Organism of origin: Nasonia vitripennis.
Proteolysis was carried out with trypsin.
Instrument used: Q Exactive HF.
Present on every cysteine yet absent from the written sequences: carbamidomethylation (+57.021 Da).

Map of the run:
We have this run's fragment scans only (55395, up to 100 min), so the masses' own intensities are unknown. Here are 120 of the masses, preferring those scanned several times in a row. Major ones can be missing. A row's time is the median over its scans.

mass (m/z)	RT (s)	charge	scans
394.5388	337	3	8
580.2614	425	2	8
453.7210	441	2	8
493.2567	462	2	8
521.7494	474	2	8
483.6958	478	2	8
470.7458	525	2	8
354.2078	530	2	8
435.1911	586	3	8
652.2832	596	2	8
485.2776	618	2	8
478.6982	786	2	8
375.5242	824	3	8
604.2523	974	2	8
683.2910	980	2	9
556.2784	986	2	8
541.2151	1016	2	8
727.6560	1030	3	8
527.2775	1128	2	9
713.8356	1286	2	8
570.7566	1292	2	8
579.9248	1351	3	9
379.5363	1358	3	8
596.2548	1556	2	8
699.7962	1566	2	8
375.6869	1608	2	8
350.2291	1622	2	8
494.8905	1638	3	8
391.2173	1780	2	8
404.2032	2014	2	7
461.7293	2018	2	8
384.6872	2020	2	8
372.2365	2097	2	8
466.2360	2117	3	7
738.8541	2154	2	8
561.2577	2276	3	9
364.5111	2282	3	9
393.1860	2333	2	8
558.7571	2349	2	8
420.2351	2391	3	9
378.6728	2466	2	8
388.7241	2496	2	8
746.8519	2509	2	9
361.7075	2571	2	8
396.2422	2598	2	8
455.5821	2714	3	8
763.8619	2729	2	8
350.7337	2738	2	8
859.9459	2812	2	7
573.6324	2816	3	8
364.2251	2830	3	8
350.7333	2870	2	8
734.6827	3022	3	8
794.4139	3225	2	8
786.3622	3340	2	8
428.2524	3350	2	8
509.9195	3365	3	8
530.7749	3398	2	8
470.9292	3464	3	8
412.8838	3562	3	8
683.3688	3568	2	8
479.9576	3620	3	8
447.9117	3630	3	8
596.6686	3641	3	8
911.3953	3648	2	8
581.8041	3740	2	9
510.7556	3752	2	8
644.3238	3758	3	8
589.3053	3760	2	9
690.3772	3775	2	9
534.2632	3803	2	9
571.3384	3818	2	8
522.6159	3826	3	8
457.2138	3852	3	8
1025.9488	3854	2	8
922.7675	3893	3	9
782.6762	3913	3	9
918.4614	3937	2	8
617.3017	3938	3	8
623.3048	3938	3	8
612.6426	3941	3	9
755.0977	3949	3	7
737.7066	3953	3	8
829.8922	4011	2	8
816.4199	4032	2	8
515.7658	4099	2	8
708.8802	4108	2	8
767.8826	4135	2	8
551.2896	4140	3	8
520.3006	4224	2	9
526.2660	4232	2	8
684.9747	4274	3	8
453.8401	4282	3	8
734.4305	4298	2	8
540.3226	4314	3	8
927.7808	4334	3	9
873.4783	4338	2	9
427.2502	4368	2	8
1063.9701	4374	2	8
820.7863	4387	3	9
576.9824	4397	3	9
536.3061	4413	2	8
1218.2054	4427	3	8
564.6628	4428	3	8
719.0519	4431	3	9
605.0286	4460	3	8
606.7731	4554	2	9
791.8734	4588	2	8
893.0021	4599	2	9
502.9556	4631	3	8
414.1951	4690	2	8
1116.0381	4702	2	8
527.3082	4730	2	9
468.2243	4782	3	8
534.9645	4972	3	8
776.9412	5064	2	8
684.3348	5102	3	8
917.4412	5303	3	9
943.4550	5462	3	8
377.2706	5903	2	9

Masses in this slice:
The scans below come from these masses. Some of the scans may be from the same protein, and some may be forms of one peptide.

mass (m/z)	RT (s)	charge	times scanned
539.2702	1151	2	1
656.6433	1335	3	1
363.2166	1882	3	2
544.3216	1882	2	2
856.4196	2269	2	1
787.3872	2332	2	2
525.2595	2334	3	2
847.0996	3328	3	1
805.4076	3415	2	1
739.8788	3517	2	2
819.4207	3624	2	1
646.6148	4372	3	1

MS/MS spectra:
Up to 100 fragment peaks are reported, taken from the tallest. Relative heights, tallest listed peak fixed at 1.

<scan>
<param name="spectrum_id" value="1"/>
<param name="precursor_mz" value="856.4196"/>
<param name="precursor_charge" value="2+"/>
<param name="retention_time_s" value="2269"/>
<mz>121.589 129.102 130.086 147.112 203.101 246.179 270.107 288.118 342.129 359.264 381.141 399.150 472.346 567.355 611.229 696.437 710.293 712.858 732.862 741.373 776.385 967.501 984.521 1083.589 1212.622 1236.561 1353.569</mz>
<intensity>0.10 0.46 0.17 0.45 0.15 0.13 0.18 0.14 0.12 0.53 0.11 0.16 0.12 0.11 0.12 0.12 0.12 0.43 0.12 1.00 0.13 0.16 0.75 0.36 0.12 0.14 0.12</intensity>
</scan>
Ion assignments: y1+ +K (147.112) | y2+ +V (246.179) | y3+ +L (359.264) | y4+ +I (472.346) | y6+ +SH (696.437) | y8+ +QC (984.521) | y9+ +V (1083.589) | y10+ +E (1212.622) | y12++ +PD (712.858) | y13++ +G (741.373) | b3+ +TEG (288.118) | b12+ (1353.569) | y1-H2O+ (129.102) | y1-NH3+ (130.086) | y8-NH3+ (967.501) | y13-NH3++ (732.862) | b3-H2O+ (270.107) | b6-H2O+ (611.229) | b7-H2O+ (710.293) | a2+ (203.101) | internal-PDE (342.129) | internal-EGPD (399.150)
Interpretation: TEGPDEVQCSHILVK
Confidence: 99%

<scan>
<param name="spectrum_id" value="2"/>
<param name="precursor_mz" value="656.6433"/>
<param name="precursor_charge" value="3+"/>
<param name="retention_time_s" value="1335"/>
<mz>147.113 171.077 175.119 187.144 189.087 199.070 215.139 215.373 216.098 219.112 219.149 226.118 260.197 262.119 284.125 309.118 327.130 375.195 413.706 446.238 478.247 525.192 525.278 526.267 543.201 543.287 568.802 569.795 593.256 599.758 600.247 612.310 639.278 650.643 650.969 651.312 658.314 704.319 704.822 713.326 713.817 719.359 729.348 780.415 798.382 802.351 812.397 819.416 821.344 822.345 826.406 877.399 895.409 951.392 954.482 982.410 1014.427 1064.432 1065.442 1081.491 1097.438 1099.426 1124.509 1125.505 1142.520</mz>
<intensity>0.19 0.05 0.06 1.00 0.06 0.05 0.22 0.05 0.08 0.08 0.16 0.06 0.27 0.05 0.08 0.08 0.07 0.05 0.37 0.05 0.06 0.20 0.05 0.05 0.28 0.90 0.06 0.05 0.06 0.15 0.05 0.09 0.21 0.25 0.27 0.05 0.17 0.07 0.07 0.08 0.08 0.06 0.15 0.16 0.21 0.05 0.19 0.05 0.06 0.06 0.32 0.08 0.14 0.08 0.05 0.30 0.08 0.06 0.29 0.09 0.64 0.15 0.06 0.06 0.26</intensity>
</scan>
Ion assignments: y1+ +K (147.113) | y4+ +GNG (375.195) | y5+ +A (446.238) | y6+ +P (543.287) | y7+ +D (658.314) | y8+ +A (729.348) | y9+ +P (826.406) | y9++ (413.706) | y14++ (719.359) | y15++ +W (812.397) | b6+ (802.351) | b8+ +PD (1014.427) | b9+ +K (1142.520) | b12++ +PAD (713.326) | y6-NH3+ (526.267) | b2-H2O+ (199.070) | b3-H2O+ (327.130) | b9-H2O+ (1124.509) | b9-NH3+ (1125.505) | b12-H2O++ (704.319) | a2+ (189.087) | prec-H2O+++ (650.643) | prec-NH3+++ (650.969) | internal-PAG (226.118) | internal-PAD (284.125) | b12-H2O++ iso1 (704.822)
Interpretation: ESQWDRPDKPADPAGNGK
Confidence: 99%

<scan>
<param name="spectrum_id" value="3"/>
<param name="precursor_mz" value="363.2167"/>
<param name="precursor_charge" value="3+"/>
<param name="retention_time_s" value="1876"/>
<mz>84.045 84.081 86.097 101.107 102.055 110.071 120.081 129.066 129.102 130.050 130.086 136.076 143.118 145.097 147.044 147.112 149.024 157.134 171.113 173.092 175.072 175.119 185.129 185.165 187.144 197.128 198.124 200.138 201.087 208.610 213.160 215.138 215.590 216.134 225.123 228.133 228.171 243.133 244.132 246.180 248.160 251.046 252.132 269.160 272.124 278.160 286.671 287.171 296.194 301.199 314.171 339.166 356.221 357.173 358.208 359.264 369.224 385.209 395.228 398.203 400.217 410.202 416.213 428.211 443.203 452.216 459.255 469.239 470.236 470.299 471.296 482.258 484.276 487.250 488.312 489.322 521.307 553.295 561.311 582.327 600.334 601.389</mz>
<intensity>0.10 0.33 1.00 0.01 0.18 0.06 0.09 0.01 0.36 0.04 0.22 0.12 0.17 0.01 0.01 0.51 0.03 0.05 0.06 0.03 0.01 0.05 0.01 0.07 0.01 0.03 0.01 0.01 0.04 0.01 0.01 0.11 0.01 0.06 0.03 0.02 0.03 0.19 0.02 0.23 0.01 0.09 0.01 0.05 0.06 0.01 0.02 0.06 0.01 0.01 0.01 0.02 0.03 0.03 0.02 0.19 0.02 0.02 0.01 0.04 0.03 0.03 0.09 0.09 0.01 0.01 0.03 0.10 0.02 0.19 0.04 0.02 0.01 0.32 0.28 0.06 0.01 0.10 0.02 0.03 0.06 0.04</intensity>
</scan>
Ion assignments: y1+ +K (147.112) | y2+ +V (246.180) | y3+ +L (359.264) | y4+ +E (488.312) | y5+ +L (601.389) | y5++ (301.199) | b2+ +SK (216.134) | b3+ +A (287.171) | b4+ +E (416.213) | b4++ (208.610) | b5+ +A (487.250) | b6+ +L (600.334) | y1-H2O+ (129.102) | y1-NH3+ (130.086) | y2-H2O+ (228.171) | y4-H2O+ (470.299) | b2-H2O+ (198.124) | b3-H2O+ (269.160) | b4-H2O+ (398.203) | b5-H2O+ (469.239) | b6-H2O+ (582.327) | a5+ (459.255) | internal-AL-CO (157.134) | internal-AE-CO (173.092) | internal-AL (185.129) | internal-LV-CO (185.165) | internal-KA (200.138) | internal-AE (201.087) | internal-LV (213.160) | internal-LE-CO (215.138) | internal-LE-H2O (225.123) | internal-LE (243.133) | internal-AEA (272.124) | internal-EAL (314.171) | internal-AEAL (385.209) | internal-KAEA (400.217) | Imm-E-H2O (84.045) | Imm-K-NH3 (84.081) | Imm-L/I (86.097) | Imm-K (101.107) | Imm-E (102.055)
Interpretation: SKAEALELVK
Confidence: 99%

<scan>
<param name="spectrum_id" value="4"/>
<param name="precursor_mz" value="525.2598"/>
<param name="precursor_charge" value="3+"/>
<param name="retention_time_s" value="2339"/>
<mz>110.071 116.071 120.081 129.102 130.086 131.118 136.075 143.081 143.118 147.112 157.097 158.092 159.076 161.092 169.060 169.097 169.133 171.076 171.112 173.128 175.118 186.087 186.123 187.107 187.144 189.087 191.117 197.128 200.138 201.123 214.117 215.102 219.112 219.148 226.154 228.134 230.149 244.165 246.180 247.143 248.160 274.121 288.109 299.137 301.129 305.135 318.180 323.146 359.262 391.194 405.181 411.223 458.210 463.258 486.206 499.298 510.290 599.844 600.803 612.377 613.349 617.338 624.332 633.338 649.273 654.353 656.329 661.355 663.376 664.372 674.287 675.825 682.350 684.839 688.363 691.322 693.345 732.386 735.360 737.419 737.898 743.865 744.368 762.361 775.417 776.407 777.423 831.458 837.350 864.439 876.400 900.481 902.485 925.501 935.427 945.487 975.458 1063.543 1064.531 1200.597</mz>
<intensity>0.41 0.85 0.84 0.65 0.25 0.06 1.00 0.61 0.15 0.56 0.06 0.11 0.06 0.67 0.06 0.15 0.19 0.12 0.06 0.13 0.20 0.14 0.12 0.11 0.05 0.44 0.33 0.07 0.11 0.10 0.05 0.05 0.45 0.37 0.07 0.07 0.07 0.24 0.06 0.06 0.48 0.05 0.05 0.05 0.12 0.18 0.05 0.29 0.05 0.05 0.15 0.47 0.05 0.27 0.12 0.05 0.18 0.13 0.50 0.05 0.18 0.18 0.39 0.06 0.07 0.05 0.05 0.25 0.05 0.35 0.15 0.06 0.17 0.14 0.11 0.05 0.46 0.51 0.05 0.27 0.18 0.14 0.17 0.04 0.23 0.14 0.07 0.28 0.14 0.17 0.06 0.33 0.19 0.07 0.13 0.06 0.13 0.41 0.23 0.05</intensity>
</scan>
Ion assignments: y1+ +K (147.112) | y2+ +T (248.160) | y3+ +Y (411.223) | y4+ +V (510.290) | y5+ +N (624.332) | y6+ +L (737.419) | y7+ +Y (900.481) | y8+ +Y (1063.543) | y9+ +H (1200.597) | y9++ (600.803) | y11++ +GQ (693.345) | y12++ +T (743.865) | b2+ +ST (189.087) | b6+ (674.287) | b7+ +Y (837.350) | y1-H2O+ (129.102) | y1-NH3+ (130.086) | y2-H2O+ (230.149) | y2-NH3++ (116.071) | y12-NH3++ (735.360) | b2-H2O+ (171.076) | a2+ (161.092) | internal-GQ-CO (158.092) | internal-TG (159.076) | internal-GQ (186.087) | internal-NV-CO (186.123) | internal-LN-CO (200.138) | internal-NV (214.117) | internal-LN (228.134) | internal-HY (301.129) | internal-GQH (323.146) | internal-YLN (391.194) | internal-GQHY (486.206) | Imm-H (110.071) | Imm-Y (136.075) | y12++ iso1 (744.368)
Interpretation: STGQHYYLNVYTK
Confidence: 99%

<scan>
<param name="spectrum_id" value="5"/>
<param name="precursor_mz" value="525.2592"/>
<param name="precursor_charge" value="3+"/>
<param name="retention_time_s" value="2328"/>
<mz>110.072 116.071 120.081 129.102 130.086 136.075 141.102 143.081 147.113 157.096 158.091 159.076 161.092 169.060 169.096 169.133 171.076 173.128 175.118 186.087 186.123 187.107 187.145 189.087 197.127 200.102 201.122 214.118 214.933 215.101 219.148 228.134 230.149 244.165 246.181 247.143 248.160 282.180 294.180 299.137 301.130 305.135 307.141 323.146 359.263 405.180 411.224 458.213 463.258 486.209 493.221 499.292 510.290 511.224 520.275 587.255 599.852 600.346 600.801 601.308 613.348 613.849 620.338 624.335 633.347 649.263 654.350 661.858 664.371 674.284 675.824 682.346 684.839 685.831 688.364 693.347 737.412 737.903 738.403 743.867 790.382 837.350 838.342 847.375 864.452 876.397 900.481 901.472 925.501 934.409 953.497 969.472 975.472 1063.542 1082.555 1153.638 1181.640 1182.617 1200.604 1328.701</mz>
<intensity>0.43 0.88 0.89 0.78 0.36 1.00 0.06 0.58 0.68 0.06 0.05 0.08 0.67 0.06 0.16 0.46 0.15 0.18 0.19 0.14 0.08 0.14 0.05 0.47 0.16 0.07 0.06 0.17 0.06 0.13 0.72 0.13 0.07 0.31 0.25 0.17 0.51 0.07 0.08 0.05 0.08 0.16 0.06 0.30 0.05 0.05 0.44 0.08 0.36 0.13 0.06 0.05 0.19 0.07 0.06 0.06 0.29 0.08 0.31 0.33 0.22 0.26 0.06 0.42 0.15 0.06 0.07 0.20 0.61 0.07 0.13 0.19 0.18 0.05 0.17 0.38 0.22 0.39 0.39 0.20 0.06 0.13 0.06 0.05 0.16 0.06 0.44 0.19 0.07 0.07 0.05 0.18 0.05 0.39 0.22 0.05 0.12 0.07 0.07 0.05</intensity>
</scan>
The same precursor as scan 4 and at about the same time. Recurring here: that scan's y5+, y6+, y7+, y8+, y9+, y9++, y11++ and y12++.
Ion assignments: y1+ +K (147.113) | y2+ +T (248.160) | y3+ +Y (411.224) | y4+ +V (510.290) | y5+ +N (624.335) | y6+ +L (737.412) | y7+ +Y (900.481) | y8+ +Y (1063.542) | y9+ +H (1200.604) | y9++ (600.801) | y11++ +GQ (693.347) | y12++ +T (743.867) | b2+ +ST (189.087) | b5+ +GQH (511.224) | b6+ +Y (674.284) | b7+ +Y (837.350) | y1-H2O+ (129.102) | y1-NH3+ (130.086) | y2-H2O+ (230.149) | y2-NH3++ (116.071) | y11-NH3++ (684.839) | b2-H2O+ (171.076) | b5-H2O+ (493.221) | a2+ (161.092) | internal-GQ-CO (158.091) | internal-TG (159.076) | internal-GQ (186.087) | internal-NV-CO (186.123) | internal-NV (214.118) | internal-LN (228.134) | internal-HY (301.130) | internal-GQH (323.146) | internal-GQHY (486.209) | Imm-H (110.072) | Imm-Y (136.075) | y9++ iso1 (601.308)
Interpretation: STGQHYYLNVYTK
Confidence: 99%

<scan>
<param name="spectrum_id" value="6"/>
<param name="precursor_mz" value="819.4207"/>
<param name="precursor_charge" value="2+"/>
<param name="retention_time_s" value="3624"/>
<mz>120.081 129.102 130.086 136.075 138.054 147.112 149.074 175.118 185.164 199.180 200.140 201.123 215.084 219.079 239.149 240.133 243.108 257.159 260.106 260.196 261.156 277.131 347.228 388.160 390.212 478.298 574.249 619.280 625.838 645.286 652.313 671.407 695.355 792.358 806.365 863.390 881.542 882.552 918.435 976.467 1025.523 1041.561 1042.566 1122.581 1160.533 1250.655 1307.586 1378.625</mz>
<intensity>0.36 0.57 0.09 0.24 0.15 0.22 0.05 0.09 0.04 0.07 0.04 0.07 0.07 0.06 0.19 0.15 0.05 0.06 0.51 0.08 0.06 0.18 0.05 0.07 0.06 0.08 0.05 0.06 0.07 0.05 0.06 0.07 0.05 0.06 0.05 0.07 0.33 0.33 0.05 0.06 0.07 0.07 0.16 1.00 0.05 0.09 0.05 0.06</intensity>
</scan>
Ion assignments: y1+ +K (147.112) | y2+ +L (260.196) | y4+ +FA (478.298) | y9+ (1025.523) | y10+ +P (1122.581) | y11+ +K (1250.655) | y11++ (625.838) | b3+ +GAM (260.106) | b4+ +Q (388.160) | b11+ (1160.533) | b12+ +F (1307.586) | b13+ +A (1378.625) | y1-H2O+ (129.102) | y1-NH3+ (130.086) | b12-H2O++ (645.286) | internal-QK (257.159) | internal-PFEEA (574.249) | Imm-F (120.081)
Interpretation: GAMQKPFEEAAFALK
Confidence: 99%
Another precursor seems to contribute: AM(ox)DNFCPLGPAVVTK, charge 2, m/z 818.40; its peaks: b2+ (219.079) | y3+ (347.228) | y7+ (671.407) | y9+ (881.542) | y10+ (1041.561)

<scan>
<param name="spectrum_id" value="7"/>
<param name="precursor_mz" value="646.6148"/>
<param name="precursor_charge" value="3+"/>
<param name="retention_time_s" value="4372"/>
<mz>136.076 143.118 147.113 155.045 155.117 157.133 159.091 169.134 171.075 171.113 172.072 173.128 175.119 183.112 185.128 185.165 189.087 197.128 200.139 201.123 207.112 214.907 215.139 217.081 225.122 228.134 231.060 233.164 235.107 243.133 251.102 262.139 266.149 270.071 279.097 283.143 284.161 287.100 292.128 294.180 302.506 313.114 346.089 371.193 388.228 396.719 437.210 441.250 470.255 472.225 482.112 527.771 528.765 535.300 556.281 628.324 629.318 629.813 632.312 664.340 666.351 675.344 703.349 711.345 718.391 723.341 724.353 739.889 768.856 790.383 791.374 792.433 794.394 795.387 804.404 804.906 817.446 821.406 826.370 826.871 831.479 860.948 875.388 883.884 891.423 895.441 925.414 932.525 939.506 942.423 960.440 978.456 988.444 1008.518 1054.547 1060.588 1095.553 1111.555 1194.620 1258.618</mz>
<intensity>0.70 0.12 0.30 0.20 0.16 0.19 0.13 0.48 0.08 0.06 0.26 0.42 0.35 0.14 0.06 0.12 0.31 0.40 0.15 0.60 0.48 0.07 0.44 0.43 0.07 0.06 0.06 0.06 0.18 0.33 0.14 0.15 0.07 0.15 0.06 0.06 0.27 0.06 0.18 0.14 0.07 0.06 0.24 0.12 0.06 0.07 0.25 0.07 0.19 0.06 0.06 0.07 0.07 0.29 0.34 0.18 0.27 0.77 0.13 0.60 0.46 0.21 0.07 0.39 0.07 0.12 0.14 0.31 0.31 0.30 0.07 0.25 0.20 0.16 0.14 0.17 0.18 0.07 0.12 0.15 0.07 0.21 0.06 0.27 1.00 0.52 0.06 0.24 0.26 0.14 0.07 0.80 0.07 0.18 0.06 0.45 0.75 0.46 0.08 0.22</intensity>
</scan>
Ion assignments: y1+ +R (175.119) | y3+ +NV (388.228) | y4+ +F (535.300) | y5+ +E (664.340) | y6+ +K (792.433) | y6++ (396.719) | y7+ +F (939.506) | y7++ (470.255) | y8+ +D (1054.547) | y8++ (527.771) | y9+ +G (1111.555) | y9++ (556.281) | y10+ +F (1258.618) | y10++ (629.813) | y11++ +Y (711.345) | y12++ +D (768.856) | y13++ +D (826.370) | y14++ +D (883.884) | b2+ +GN (172.072) | b3+ +D (287.100) | b2-NH3+ (155.045) | b3-NH3+ (270.071) | internal-DDD (346.089) | Imm-Y (136.076) | y13++ iso1 (826.871)
Interpretation: GNDDDYFGDFKEFNVR
Confidence: 99%

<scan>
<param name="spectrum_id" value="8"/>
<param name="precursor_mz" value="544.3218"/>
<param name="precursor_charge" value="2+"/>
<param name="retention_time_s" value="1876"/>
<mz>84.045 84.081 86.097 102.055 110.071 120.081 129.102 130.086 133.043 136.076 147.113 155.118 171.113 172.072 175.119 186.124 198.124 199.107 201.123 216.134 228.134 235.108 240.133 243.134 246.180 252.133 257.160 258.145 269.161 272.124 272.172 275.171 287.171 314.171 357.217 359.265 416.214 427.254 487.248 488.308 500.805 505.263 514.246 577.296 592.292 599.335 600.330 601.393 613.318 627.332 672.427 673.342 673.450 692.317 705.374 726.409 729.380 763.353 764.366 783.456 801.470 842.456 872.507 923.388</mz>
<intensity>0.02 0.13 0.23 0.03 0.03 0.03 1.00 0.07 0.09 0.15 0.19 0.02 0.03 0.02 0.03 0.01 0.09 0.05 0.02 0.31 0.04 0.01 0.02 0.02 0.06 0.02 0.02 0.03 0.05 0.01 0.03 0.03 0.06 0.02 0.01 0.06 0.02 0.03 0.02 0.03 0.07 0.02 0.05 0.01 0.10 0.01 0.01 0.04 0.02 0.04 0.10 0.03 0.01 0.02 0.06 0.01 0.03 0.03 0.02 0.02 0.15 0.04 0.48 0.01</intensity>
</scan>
Same neutral mass as scan 3, at another charge and at about the same time. Shared peaks include scan 3's b4+, b5+, b6+, y1+, y2+, y3+, y4+ and y5+.
Ion assignments: y1+ +K (147.113) | y2+ +V (246.180) | y3+ +L (359.265) | y4+ +E (488.308) | y5+ +L (601.393) | y6+ +A (672.427) | y7+ +E (801.470) | y8+ +A (872.507) | y9++ +K (500.805) | b2+ +SK (216.134) | b3+ +A (287.171) | b4+ +E (416.214) | b5+ +A (487.248) | b6+ +L (600.330) | b7+ +E (729.380) | b8+ +L (842.456) | y1-H2O+ (129.102) | y1-NH3+ (130.086) | y7-H2O+ (783.456) | b2-H2O+ (198.124) | b2-NH3+ (199.107) | b3-H2O+ (269.161) | internal-LE (243.134) | internal-AEA (272.124) | internal-EAL (314.171) | internal-ALEL (427.254) | Imm-E-H2O (84.045) | Imm-K-NH3 (84.081) | Imm-L/I (86.097) | Imm-E (102.055)
Interpretation: SKAEALELVK
Confidence: 99%
Another precursor seems to contribute: YGKDIDACLSTEQK, charge 3, m/z 543.26; its peaks: y2+ (275.171) | y4+ (505.263) | b5+ (577.296) | y5+ (592.292) | y6+ (705.374) | b8+ (923.388)

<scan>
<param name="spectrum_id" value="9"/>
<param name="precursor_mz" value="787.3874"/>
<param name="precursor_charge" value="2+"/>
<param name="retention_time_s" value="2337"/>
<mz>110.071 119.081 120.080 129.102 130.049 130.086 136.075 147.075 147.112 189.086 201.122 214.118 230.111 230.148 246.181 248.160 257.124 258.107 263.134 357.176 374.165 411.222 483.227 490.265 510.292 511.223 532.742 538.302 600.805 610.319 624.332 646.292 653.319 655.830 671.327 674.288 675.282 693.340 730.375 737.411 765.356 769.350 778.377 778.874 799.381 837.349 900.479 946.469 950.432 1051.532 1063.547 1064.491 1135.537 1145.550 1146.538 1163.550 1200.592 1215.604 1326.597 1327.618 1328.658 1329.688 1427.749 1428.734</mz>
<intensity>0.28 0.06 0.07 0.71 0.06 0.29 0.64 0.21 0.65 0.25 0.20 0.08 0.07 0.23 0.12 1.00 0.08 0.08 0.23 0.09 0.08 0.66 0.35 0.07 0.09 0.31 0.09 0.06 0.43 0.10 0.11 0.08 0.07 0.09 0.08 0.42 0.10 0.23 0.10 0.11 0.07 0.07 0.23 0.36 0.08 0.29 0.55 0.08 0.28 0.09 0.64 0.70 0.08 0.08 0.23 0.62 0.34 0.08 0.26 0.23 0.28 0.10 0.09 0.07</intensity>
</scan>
The same neutral mass as scan 4, at another charge and at about the same time. Recurring here: that scan's y4+, y5+, y6+, y7+, y8+, y9+, y9++ and y11++.
Ion assignments: y1+ +K (147.112) | y2+ +T (248.160) | y3+ +Y (411.222) | y4+ +V (510.292) | y5+ +N (624.332) | y6+ +L (737.411) | y7+ +Y (900.479) | y8+ +Y (1063.547) | y9+ +H (1200.592) | y9++ (600.805) | y10+ +Q (1328.658) | y11++ +G (693.340) | b2+ +ST (189.086) | b4+ +GQ (374.165) | b5+ +H (511.223) | b6+ +Y (674.288) | b7+ +Y (837.349) | b8+ +L (950.432) | b9++ +N (532.742) | b10+ +V (1163.550) | b11+ +Y (1326.597) | y1-H2O+ (129.102) | y1-NH3+ (130.086) | y2-H2O+ (230.148) | y10-H2O++ (655.830) | a5+ (483.227) | a6+ (646.292) | prec-H2O++ (778.377) | prec-NH3++ (778.874) | internal-NV (214.118) | internal-YLNV (490.265) | Imm-H (110.071) | Imm-Y (136.075)
Interpretation: STGQHYYLNVYTK
Confidence: 99%

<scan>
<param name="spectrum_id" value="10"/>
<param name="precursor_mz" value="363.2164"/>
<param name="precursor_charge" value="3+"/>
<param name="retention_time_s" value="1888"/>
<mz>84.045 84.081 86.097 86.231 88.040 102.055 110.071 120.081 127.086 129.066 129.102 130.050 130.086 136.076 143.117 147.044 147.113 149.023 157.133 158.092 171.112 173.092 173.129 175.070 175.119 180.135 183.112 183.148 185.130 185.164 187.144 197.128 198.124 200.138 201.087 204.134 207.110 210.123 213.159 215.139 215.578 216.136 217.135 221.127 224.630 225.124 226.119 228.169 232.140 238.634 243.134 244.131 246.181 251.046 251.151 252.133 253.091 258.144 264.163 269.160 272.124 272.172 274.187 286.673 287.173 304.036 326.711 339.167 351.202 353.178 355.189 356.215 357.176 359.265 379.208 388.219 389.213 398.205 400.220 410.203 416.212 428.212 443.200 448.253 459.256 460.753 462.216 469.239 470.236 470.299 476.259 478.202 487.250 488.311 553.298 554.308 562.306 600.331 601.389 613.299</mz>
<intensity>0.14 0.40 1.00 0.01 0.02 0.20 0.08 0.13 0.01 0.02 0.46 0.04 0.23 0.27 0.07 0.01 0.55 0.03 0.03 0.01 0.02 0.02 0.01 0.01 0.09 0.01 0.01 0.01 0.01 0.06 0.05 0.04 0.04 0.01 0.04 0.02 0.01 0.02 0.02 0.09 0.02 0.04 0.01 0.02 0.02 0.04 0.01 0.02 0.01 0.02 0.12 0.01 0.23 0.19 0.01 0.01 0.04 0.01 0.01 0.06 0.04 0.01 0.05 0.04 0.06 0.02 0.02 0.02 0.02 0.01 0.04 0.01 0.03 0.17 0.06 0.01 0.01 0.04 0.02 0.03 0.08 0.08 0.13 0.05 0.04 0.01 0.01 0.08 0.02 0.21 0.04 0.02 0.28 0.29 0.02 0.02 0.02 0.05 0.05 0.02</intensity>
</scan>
Same precursor as scan 3 and at about the same time. The peaks in common include scan 3's b4+, b5+, b6+, y1+, y2+, y3+, y4+ and y5+.
Ion assignments: y1+ +K (147.113) | y2+ +V (246.181) | y3+ +L (359.265) | y3++ (180.135) | y4+ +E (488.311) | y5+ +L (601.389) | b2+ +SK (216.136) | b3+ +A (287.173) | b4+ +E (416.212) | b5+ +A (487.250) | b5++ (244.131) | b6+ +L (600.331) | y1-H2O+ (129.102) | y1-NH3+ (130.086) | y2-H2O+ (228.169) | y4-H2O+ (470.299) | b2-H2O+ (198.124) | b3-H2O+ (269.160) | b4-H2O+ (398.205) | b5-H2O+ (469.239) | a4+ (388.219) | a5+ (459.256) | internal-AL-CO (157.133) | internal-AE-CO (173.092) | internal-AL (185.130) | internal-LV-CO (185.164) | internal-KA (200.138) | internal-AE (201.087) | internal-LV (213.159) | internal-LE-CO (215.139) | internal-LE-H2O (225.124) | internal-LE (243.134) | internal-AEA (272.124) | internal-LEL (356.215) | internal-KAEA (400.220) | Imm-E-H2O (84.045) | Imm-K-NH3 (84.081) | Imm-L/I (86.097) | Imm-E (102.055)
Interpretation: SKAEALELVK
Confidence: 99%

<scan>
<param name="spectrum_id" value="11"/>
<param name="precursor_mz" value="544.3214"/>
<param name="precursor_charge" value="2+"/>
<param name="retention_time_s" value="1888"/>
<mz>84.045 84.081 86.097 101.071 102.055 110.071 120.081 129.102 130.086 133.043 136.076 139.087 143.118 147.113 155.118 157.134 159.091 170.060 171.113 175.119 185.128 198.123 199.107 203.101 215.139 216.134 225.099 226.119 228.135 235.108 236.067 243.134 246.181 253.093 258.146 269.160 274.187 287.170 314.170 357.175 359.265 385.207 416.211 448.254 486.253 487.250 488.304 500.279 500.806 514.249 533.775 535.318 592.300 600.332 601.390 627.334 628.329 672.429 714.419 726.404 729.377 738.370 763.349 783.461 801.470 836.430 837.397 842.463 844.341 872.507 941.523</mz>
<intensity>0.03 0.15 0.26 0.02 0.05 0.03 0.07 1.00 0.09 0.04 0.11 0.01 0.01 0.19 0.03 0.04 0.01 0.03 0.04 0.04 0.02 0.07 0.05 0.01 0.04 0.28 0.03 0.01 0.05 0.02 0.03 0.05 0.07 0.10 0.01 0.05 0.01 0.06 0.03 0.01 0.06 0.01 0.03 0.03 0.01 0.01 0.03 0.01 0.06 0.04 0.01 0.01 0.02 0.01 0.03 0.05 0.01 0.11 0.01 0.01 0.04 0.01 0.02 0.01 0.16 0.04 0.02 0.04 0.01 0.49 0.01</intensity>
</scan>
Same neutral mass as scan 3, in a different charge state and at about the same time. Shared peaks include scan 3's b4+, b5+, b6+, y1+, y2+, y3+, y4+ and y5+.
Ion assignments: y1+ +K (147.113) | y2+ +V (246.181) | y3+ +L (359.265) | y4+ +E (488.304) | y5+ +L (601.390) | y6+ +A (672.429) | y7+ +E (801.470) | y8+ +A (872.507) | y9++ +K (500.806) | b2+ +SK (216.134) | b3+ +A (287.170) | b4+ +E (416.211) | b5+ +A (487.250) | b6+ +L (600.332) | b7+ +E (729.377) | b8+ +L (842.463) | b9+ +V (941.523) | y1-H2O+ (129.102) | y1-NH3+ (130.086) | y7-H2O+ (783.461) | b2-H2O+ (198.123) | b2-NH3+ (199.107) | b3-H2O+ (269.160) | prec-H2O++ (535.318) | internal-AL-CO (157.134) | internal-AL (185.128) | internal-LE-CO (215.139) | internal-LE (243.134) | internal-EAL (314.170) | internal-AEAL (385.207) | Imm-E-H2O (84.045) | Imm-K-NH3 (84.081) | Imm-L/I (86.097) | Imm-E (102.055)
Interpretation: SKAEALELVK
Confidence: 99%

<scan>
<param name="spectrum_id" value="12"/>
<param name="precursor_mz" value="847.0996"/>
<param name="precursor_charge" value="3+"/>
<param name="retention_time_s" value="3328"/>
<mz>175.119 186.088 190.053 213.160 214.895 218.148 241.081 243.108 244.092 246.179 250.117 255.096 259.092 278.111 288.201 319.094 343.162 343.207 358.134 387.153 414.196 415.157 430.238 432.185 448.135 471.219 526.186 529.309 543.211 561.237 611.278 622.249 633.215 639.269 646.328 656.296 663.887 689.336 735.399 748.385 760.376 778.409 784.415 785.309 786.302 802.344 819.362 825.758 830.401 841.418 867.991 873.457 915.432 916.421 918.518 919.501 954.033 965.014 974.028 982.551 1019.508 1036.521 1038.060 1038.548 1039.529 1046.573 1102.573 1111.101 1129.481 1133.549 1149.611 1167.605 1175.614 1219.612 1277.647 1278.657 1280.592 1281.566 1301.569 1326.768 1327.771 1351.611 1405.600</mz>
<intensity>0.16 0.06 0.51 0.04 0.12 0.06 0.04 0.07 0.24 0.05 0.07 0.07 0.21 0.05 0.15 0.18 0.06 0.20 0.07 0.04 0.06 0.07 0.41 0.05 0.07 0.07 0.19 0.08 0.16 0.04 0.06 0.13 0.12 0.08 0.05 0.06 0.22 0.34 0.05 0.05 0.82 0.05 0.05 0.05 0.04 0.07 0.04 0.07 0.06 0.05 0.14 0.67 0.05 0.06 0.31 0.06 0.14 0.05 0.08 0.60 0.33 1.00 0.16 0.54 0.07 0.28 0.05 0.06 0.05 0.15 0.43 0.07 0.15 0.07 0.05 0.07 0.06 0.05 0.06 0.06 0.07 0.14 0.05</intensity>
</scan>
Ion assignments: y2+ +VK (246.179) | y12+ (1326.768) | y12++ (663.887) | y16++ (867.991) | y17++ +T (918.518) | y18++ +A (954.033) | y19++ +G (982.551) | y20++ +Q (1046.573) | y21++ +E (1111.101) | y22++ +E (1175.614) | b1+ +(ac)-M(ox) (190.053) | b2+ +E (319.094) | b3+ +E (448.135) | b5+ +QG (633.215) | y19-NH3++ (974.028) | y20-NH3++ (1038.060) | y21-NH3++ (1102.573) | b2-CH4SO+ (255.096) | prec-CH4SO+++ (825.758) | prec-NH3+++ (841.418) | y12+ iso1 (1327.771)
Interpretation: (ac)-M(ox)EEQGATSAHIPLRENLVSTAVK
Confidence: 90%
Another precursor seems to contribute: ANDNQLYIACVSPAR, charge 2, m/z 846.41; its peaks: y1+ (175.119) | b2+ (186.088) | y3+ (343.207) | b4+ (415.157) | y4+ (430.238) | y5+ (529.309) | b5+ (543.211) | b6+ (656.296) | y6+ (689.336) | y7+ (760.376) | b7+ (819.362) | y8+ (873.457) | y9+ (1036.521)

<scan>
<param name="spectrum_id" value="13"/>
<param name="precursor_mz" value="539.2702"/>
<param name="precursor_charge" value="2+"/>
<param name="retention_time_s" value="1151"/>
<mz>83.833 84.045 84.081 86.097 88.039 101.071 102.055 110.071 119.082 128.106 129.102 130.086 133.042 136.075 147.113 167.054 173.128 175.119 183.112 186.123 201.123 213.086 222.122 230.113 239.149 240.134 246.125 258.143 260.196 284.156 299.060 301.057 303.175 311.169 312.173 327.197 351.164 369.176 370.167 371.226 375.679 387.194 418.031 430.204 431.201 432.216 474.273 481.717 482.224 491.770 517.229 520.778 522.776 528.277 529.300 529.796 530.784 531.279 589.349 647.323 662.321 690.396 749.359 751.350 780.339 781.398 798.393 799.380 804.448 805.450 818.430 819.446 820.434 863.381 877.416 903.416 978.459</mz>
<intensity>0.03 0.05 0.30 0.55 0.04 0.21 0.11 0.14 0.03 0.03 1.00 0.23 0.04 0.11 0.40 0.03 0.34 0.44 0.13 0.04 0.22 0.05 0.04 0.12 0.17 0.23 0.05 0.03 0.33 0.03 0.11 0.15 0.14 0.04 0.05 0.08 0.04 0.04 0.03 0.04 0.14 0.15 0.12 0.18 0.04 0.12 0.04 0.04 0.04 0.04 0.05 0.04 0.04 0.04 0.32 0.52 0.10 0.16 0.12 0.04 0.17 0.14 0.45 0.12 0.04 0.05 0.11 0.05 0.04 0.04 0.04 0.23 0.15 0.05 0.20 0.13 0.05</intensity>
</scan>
Ion assignments: y1+ +R (175.119) | y2+ +Q (303.175) | y3+ +E (432.216) | y4+ +V (531.279) | y5+ +M (662.321) | y6+ +S (749.359) | y7+ +Q (877.416) | y8+ +T (978.459) | b2+ +VT (201.123) | b8+ (903.416) | y7-H2O++ (430.204) | b2-H2O+ (183.112) | b3-H2O+ (311.169) | a2+ (173.128) | Imm-E-H2O (84.045) | Imm-Q (101.071) | Imm-E (102.055)
Interpretation: VTQSMVEQR
Confidence: 99%

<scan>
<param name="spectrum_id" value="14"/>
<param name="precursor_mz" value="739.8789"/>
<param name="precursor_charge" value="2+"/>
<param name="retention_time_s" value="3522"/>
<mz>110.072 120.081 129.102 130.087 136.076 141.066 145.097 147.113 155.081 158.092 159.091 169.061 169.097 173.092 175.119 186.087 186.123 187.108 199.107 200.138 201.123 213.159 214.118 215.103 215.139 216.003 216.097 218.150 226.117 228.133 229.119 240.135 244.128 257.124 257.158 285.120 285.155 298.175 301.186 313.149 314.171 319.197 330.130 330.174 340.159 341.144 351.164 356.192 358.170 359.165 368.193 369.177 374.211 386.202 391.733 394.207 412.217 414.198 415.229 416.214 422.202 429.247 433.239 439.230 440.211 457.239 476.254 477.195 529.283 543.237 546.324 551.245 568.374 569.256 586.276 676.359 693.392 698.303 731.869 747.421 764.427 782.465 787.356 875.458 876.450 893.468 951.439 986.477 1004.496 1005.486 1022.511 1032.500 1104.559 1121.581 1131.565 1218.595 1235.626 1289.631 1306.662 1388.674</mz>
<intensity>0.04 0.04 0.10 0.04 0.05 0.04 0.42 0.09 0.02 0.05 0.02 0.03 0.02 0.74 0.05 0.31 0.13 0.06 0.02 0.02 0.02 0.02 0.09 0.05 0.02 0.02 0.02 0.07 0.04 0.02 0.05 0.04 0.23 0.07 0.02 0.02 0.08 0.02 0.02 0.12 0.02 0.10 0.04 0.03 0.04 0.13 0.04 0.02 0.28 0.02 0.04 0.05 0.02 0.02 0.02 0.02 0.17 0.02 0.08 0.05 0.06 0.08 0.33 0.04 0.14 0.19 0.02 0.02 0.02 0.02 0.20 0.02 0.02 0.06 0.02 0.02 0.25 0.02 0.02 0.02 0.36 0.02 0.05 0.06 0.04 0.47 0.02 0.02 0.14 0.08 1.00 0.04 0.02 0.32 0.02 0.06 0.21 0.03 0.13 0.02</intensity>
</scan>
Ion assignments: y1+ +K (147.113) | y2+ +A (218.150) | y3+ +T (319.197) | y4+ +N (433.239) | y5+ +I (546.324) | y6+ +F (693.392) | y7+ +A (764.427) | y8+ +E (893.468) | y9+ +E (1022.511) | y10+ +V (1121.581) | y11+ +N (1235.626) | y12+ +A (1306.662) | b2+ +TA (173.092) | b3+ +A (244.128) | b4+ +N (358.170) | b5+ +V (457.239) | b6+ +E (586.276) | y1-H2O+ (129.102) | y1-NH3+ (130.087) | y2-H2O+ (200.138) | y2-NH3+ (201.123) | y3-H2O+ (301.186) | y4-H2O+ (415.229) | y4-NH3+ (416.214) | y6-NH3+ (676.359) | y8-H2O+ (875.458) | y8-NH3+ (876.450) | y9-H2O+ (1004.496) | y9-NH3+ (1005.486) | y10-NH3+ (1104.559) | y11-NH3+ (1218.595) | y12-NH3+ (1289.631) | b2-H2O+ (155.081) | b3-H2O+ (226.117) | b4-H2O+ (340.159) | b4-NH3+ (341.144) | b5-H2O+ (439.230) | b5-NH3+ (440.211) | b6-NH3+ (569.256) | b7-NH3+ (698.303) | a2+ (145.097) | a4+ (330.174) | a5+ (429.247) | internal-AN-CO (158.092) | internal-AN (186.087) | internal-NV-CO (186.123) | internal-NV (214.118) | internal-NT (216.097) | internal-IN (228.133) | internal-VE (229.119) | internal-AAN (257.124) | internal-ANV (285.155) | internal-EEA (330.130) | internal-AANV (356.192) | internal-ANVE (414.198) | internal-EEAF (477.195) | Imm-F (120.081)
Interpretation: TAANVEEAFINTAK
Confidence: 99%

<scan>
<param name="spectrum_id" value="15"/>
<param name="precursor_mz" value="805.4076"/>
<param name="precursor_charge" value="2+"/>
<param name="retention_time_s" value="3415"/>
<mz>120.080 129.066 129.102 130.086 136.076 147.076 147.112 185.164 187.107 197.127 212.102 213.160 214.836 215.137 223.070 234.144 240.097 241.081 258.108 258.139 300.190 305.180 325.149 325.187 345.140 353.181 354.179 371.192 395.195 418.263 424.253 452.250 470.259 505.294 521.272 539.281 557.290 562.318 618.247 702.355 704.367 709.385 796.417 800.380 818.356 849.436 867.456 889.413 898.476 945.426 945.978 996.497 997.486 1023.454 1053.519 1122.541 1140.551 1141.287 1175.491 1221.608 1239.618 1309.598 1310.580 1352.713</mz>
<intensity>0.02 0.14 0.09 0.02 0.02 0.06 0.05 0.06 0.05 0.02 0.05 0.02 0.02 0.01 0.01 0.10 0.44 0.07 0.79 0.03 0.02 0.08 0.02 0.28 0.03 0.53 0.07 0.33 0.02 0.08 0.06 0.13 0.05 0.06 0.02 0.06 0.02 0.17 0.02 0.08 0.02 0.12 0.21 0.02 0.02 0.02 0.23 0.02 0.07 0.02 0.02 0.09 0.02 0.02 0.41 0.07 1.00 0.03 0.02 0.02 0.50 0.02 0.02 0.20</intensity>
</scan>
Ion assignments: y1+ +K (147.112) | y2+ +S (234.144) | y3+ +A (305.180) | y4+ +L (418.263) | y5+ +S (505.294) | y6+ +G (562.318) | y7+ +F (709.385) | y8+ +S (796.417) | y9+ +A (867.456) | y10+ +E (996.497) | y11+ +G (1053.519) | y12+ +S (1140.551) | y13+ +V (1239.618) | y14+ +I (1352.713) | b2+ +EQ (258.108) | b3+ +I (371.192) | b4+ +V (470.259) | b5+ +S (557.290) | y1-H2O+ (129.102) | y1-NH3+ (130.086) | y9-H2O+ (849.436) | y12-H2O+ (1122.541) | y13-H2O+ (1221.608) | b2-H2O+ (240.097) | b2-NH3+ (241.081) | b3-H2O+ (353.181) | b4-H2O+ (452.250) | b5-H2O+ (539.281) | internal-IV-CO (185.164) | internal-VS (187.107) | internal-IV (213.160) | internal-IVS (300.190) | internal-SGEA (345.140) | Imm-F (120.080)
Interpretation: EQIVSGEASFGSLASK
Confidence: 99%

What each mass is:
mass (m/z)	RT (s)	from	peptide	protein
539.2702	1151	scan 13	VTQSMVEQR	Uncharacterized protein (A0A7M7Q0R6)
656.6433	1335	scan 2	ESQWDRPDKPADPAGNGK	Peptidyl-prolyl cis-trans isomerase (A0A7M7R1T5)
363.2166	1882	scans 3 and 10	SKAEALELVK	Peptidyl-prolyl cis-trans isomerase (A0A7M7R1T5)
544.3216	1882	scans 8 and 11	SKAEALELVK	Peptidyl-prolyl cis-trans isomerase (A0A7M7R1T5)
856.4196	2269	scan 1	TEGPDEVQCSHILVK	Peptidyl-prolyl cis-trans isomerase (A0A7M7R1T5)
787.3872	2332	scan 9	STGQHYYLNVYTK	Peptidyl-prolyl cis-trans isomerase (A0A7M7R1T5)
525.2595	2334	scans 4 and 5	STGQHYYLNVYTK	Peptidyl-prolyl cis-trans isomerase (A0A7M7R1T5)
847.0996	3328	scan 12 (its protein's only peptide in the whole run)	(ac)-M(ox)EEQGATSAHIPLRENLVSTAVK	Peroxisomal membrane protein PEX14 (A0A7M7Q8I1) (rests on one peptide)
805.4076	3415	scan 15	EQIVSGEASFGSLASK	Peptidyl-prolyl cis-trans isomerase (A0A7M7R1T5)
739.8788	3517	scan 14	TAANVEEAFINTAK	Ras-related protein Rab-2A (A0A7M7G7Y9)
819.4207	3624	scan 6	GAMQKPFEEAAFALK	Peptidyl-prolyl cis-trans isomerase (A0A7M7R1T5)
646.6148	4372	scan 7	GNDDDYFGDFKEFNVR	Uncharacterized protein (A0A7M7Q0R6)

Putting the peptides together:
- Scans 1, 2, 3, 4, 5, 6, 8, 9, 10, 11 and 15: 6 peptides of Peptidyl-prolyl cis-trans isomerase (100113537, A0A7M7R1T5). These scans cover residues 17-62, 80-89, 93-108 and 127-141 of its 162 residues.
- Scans 7 and 13: 2 peptides of Uncharacterized protein (A0A7M7Q0R6). These scans cover residues 31-39 and 65-80 of its 299 residues.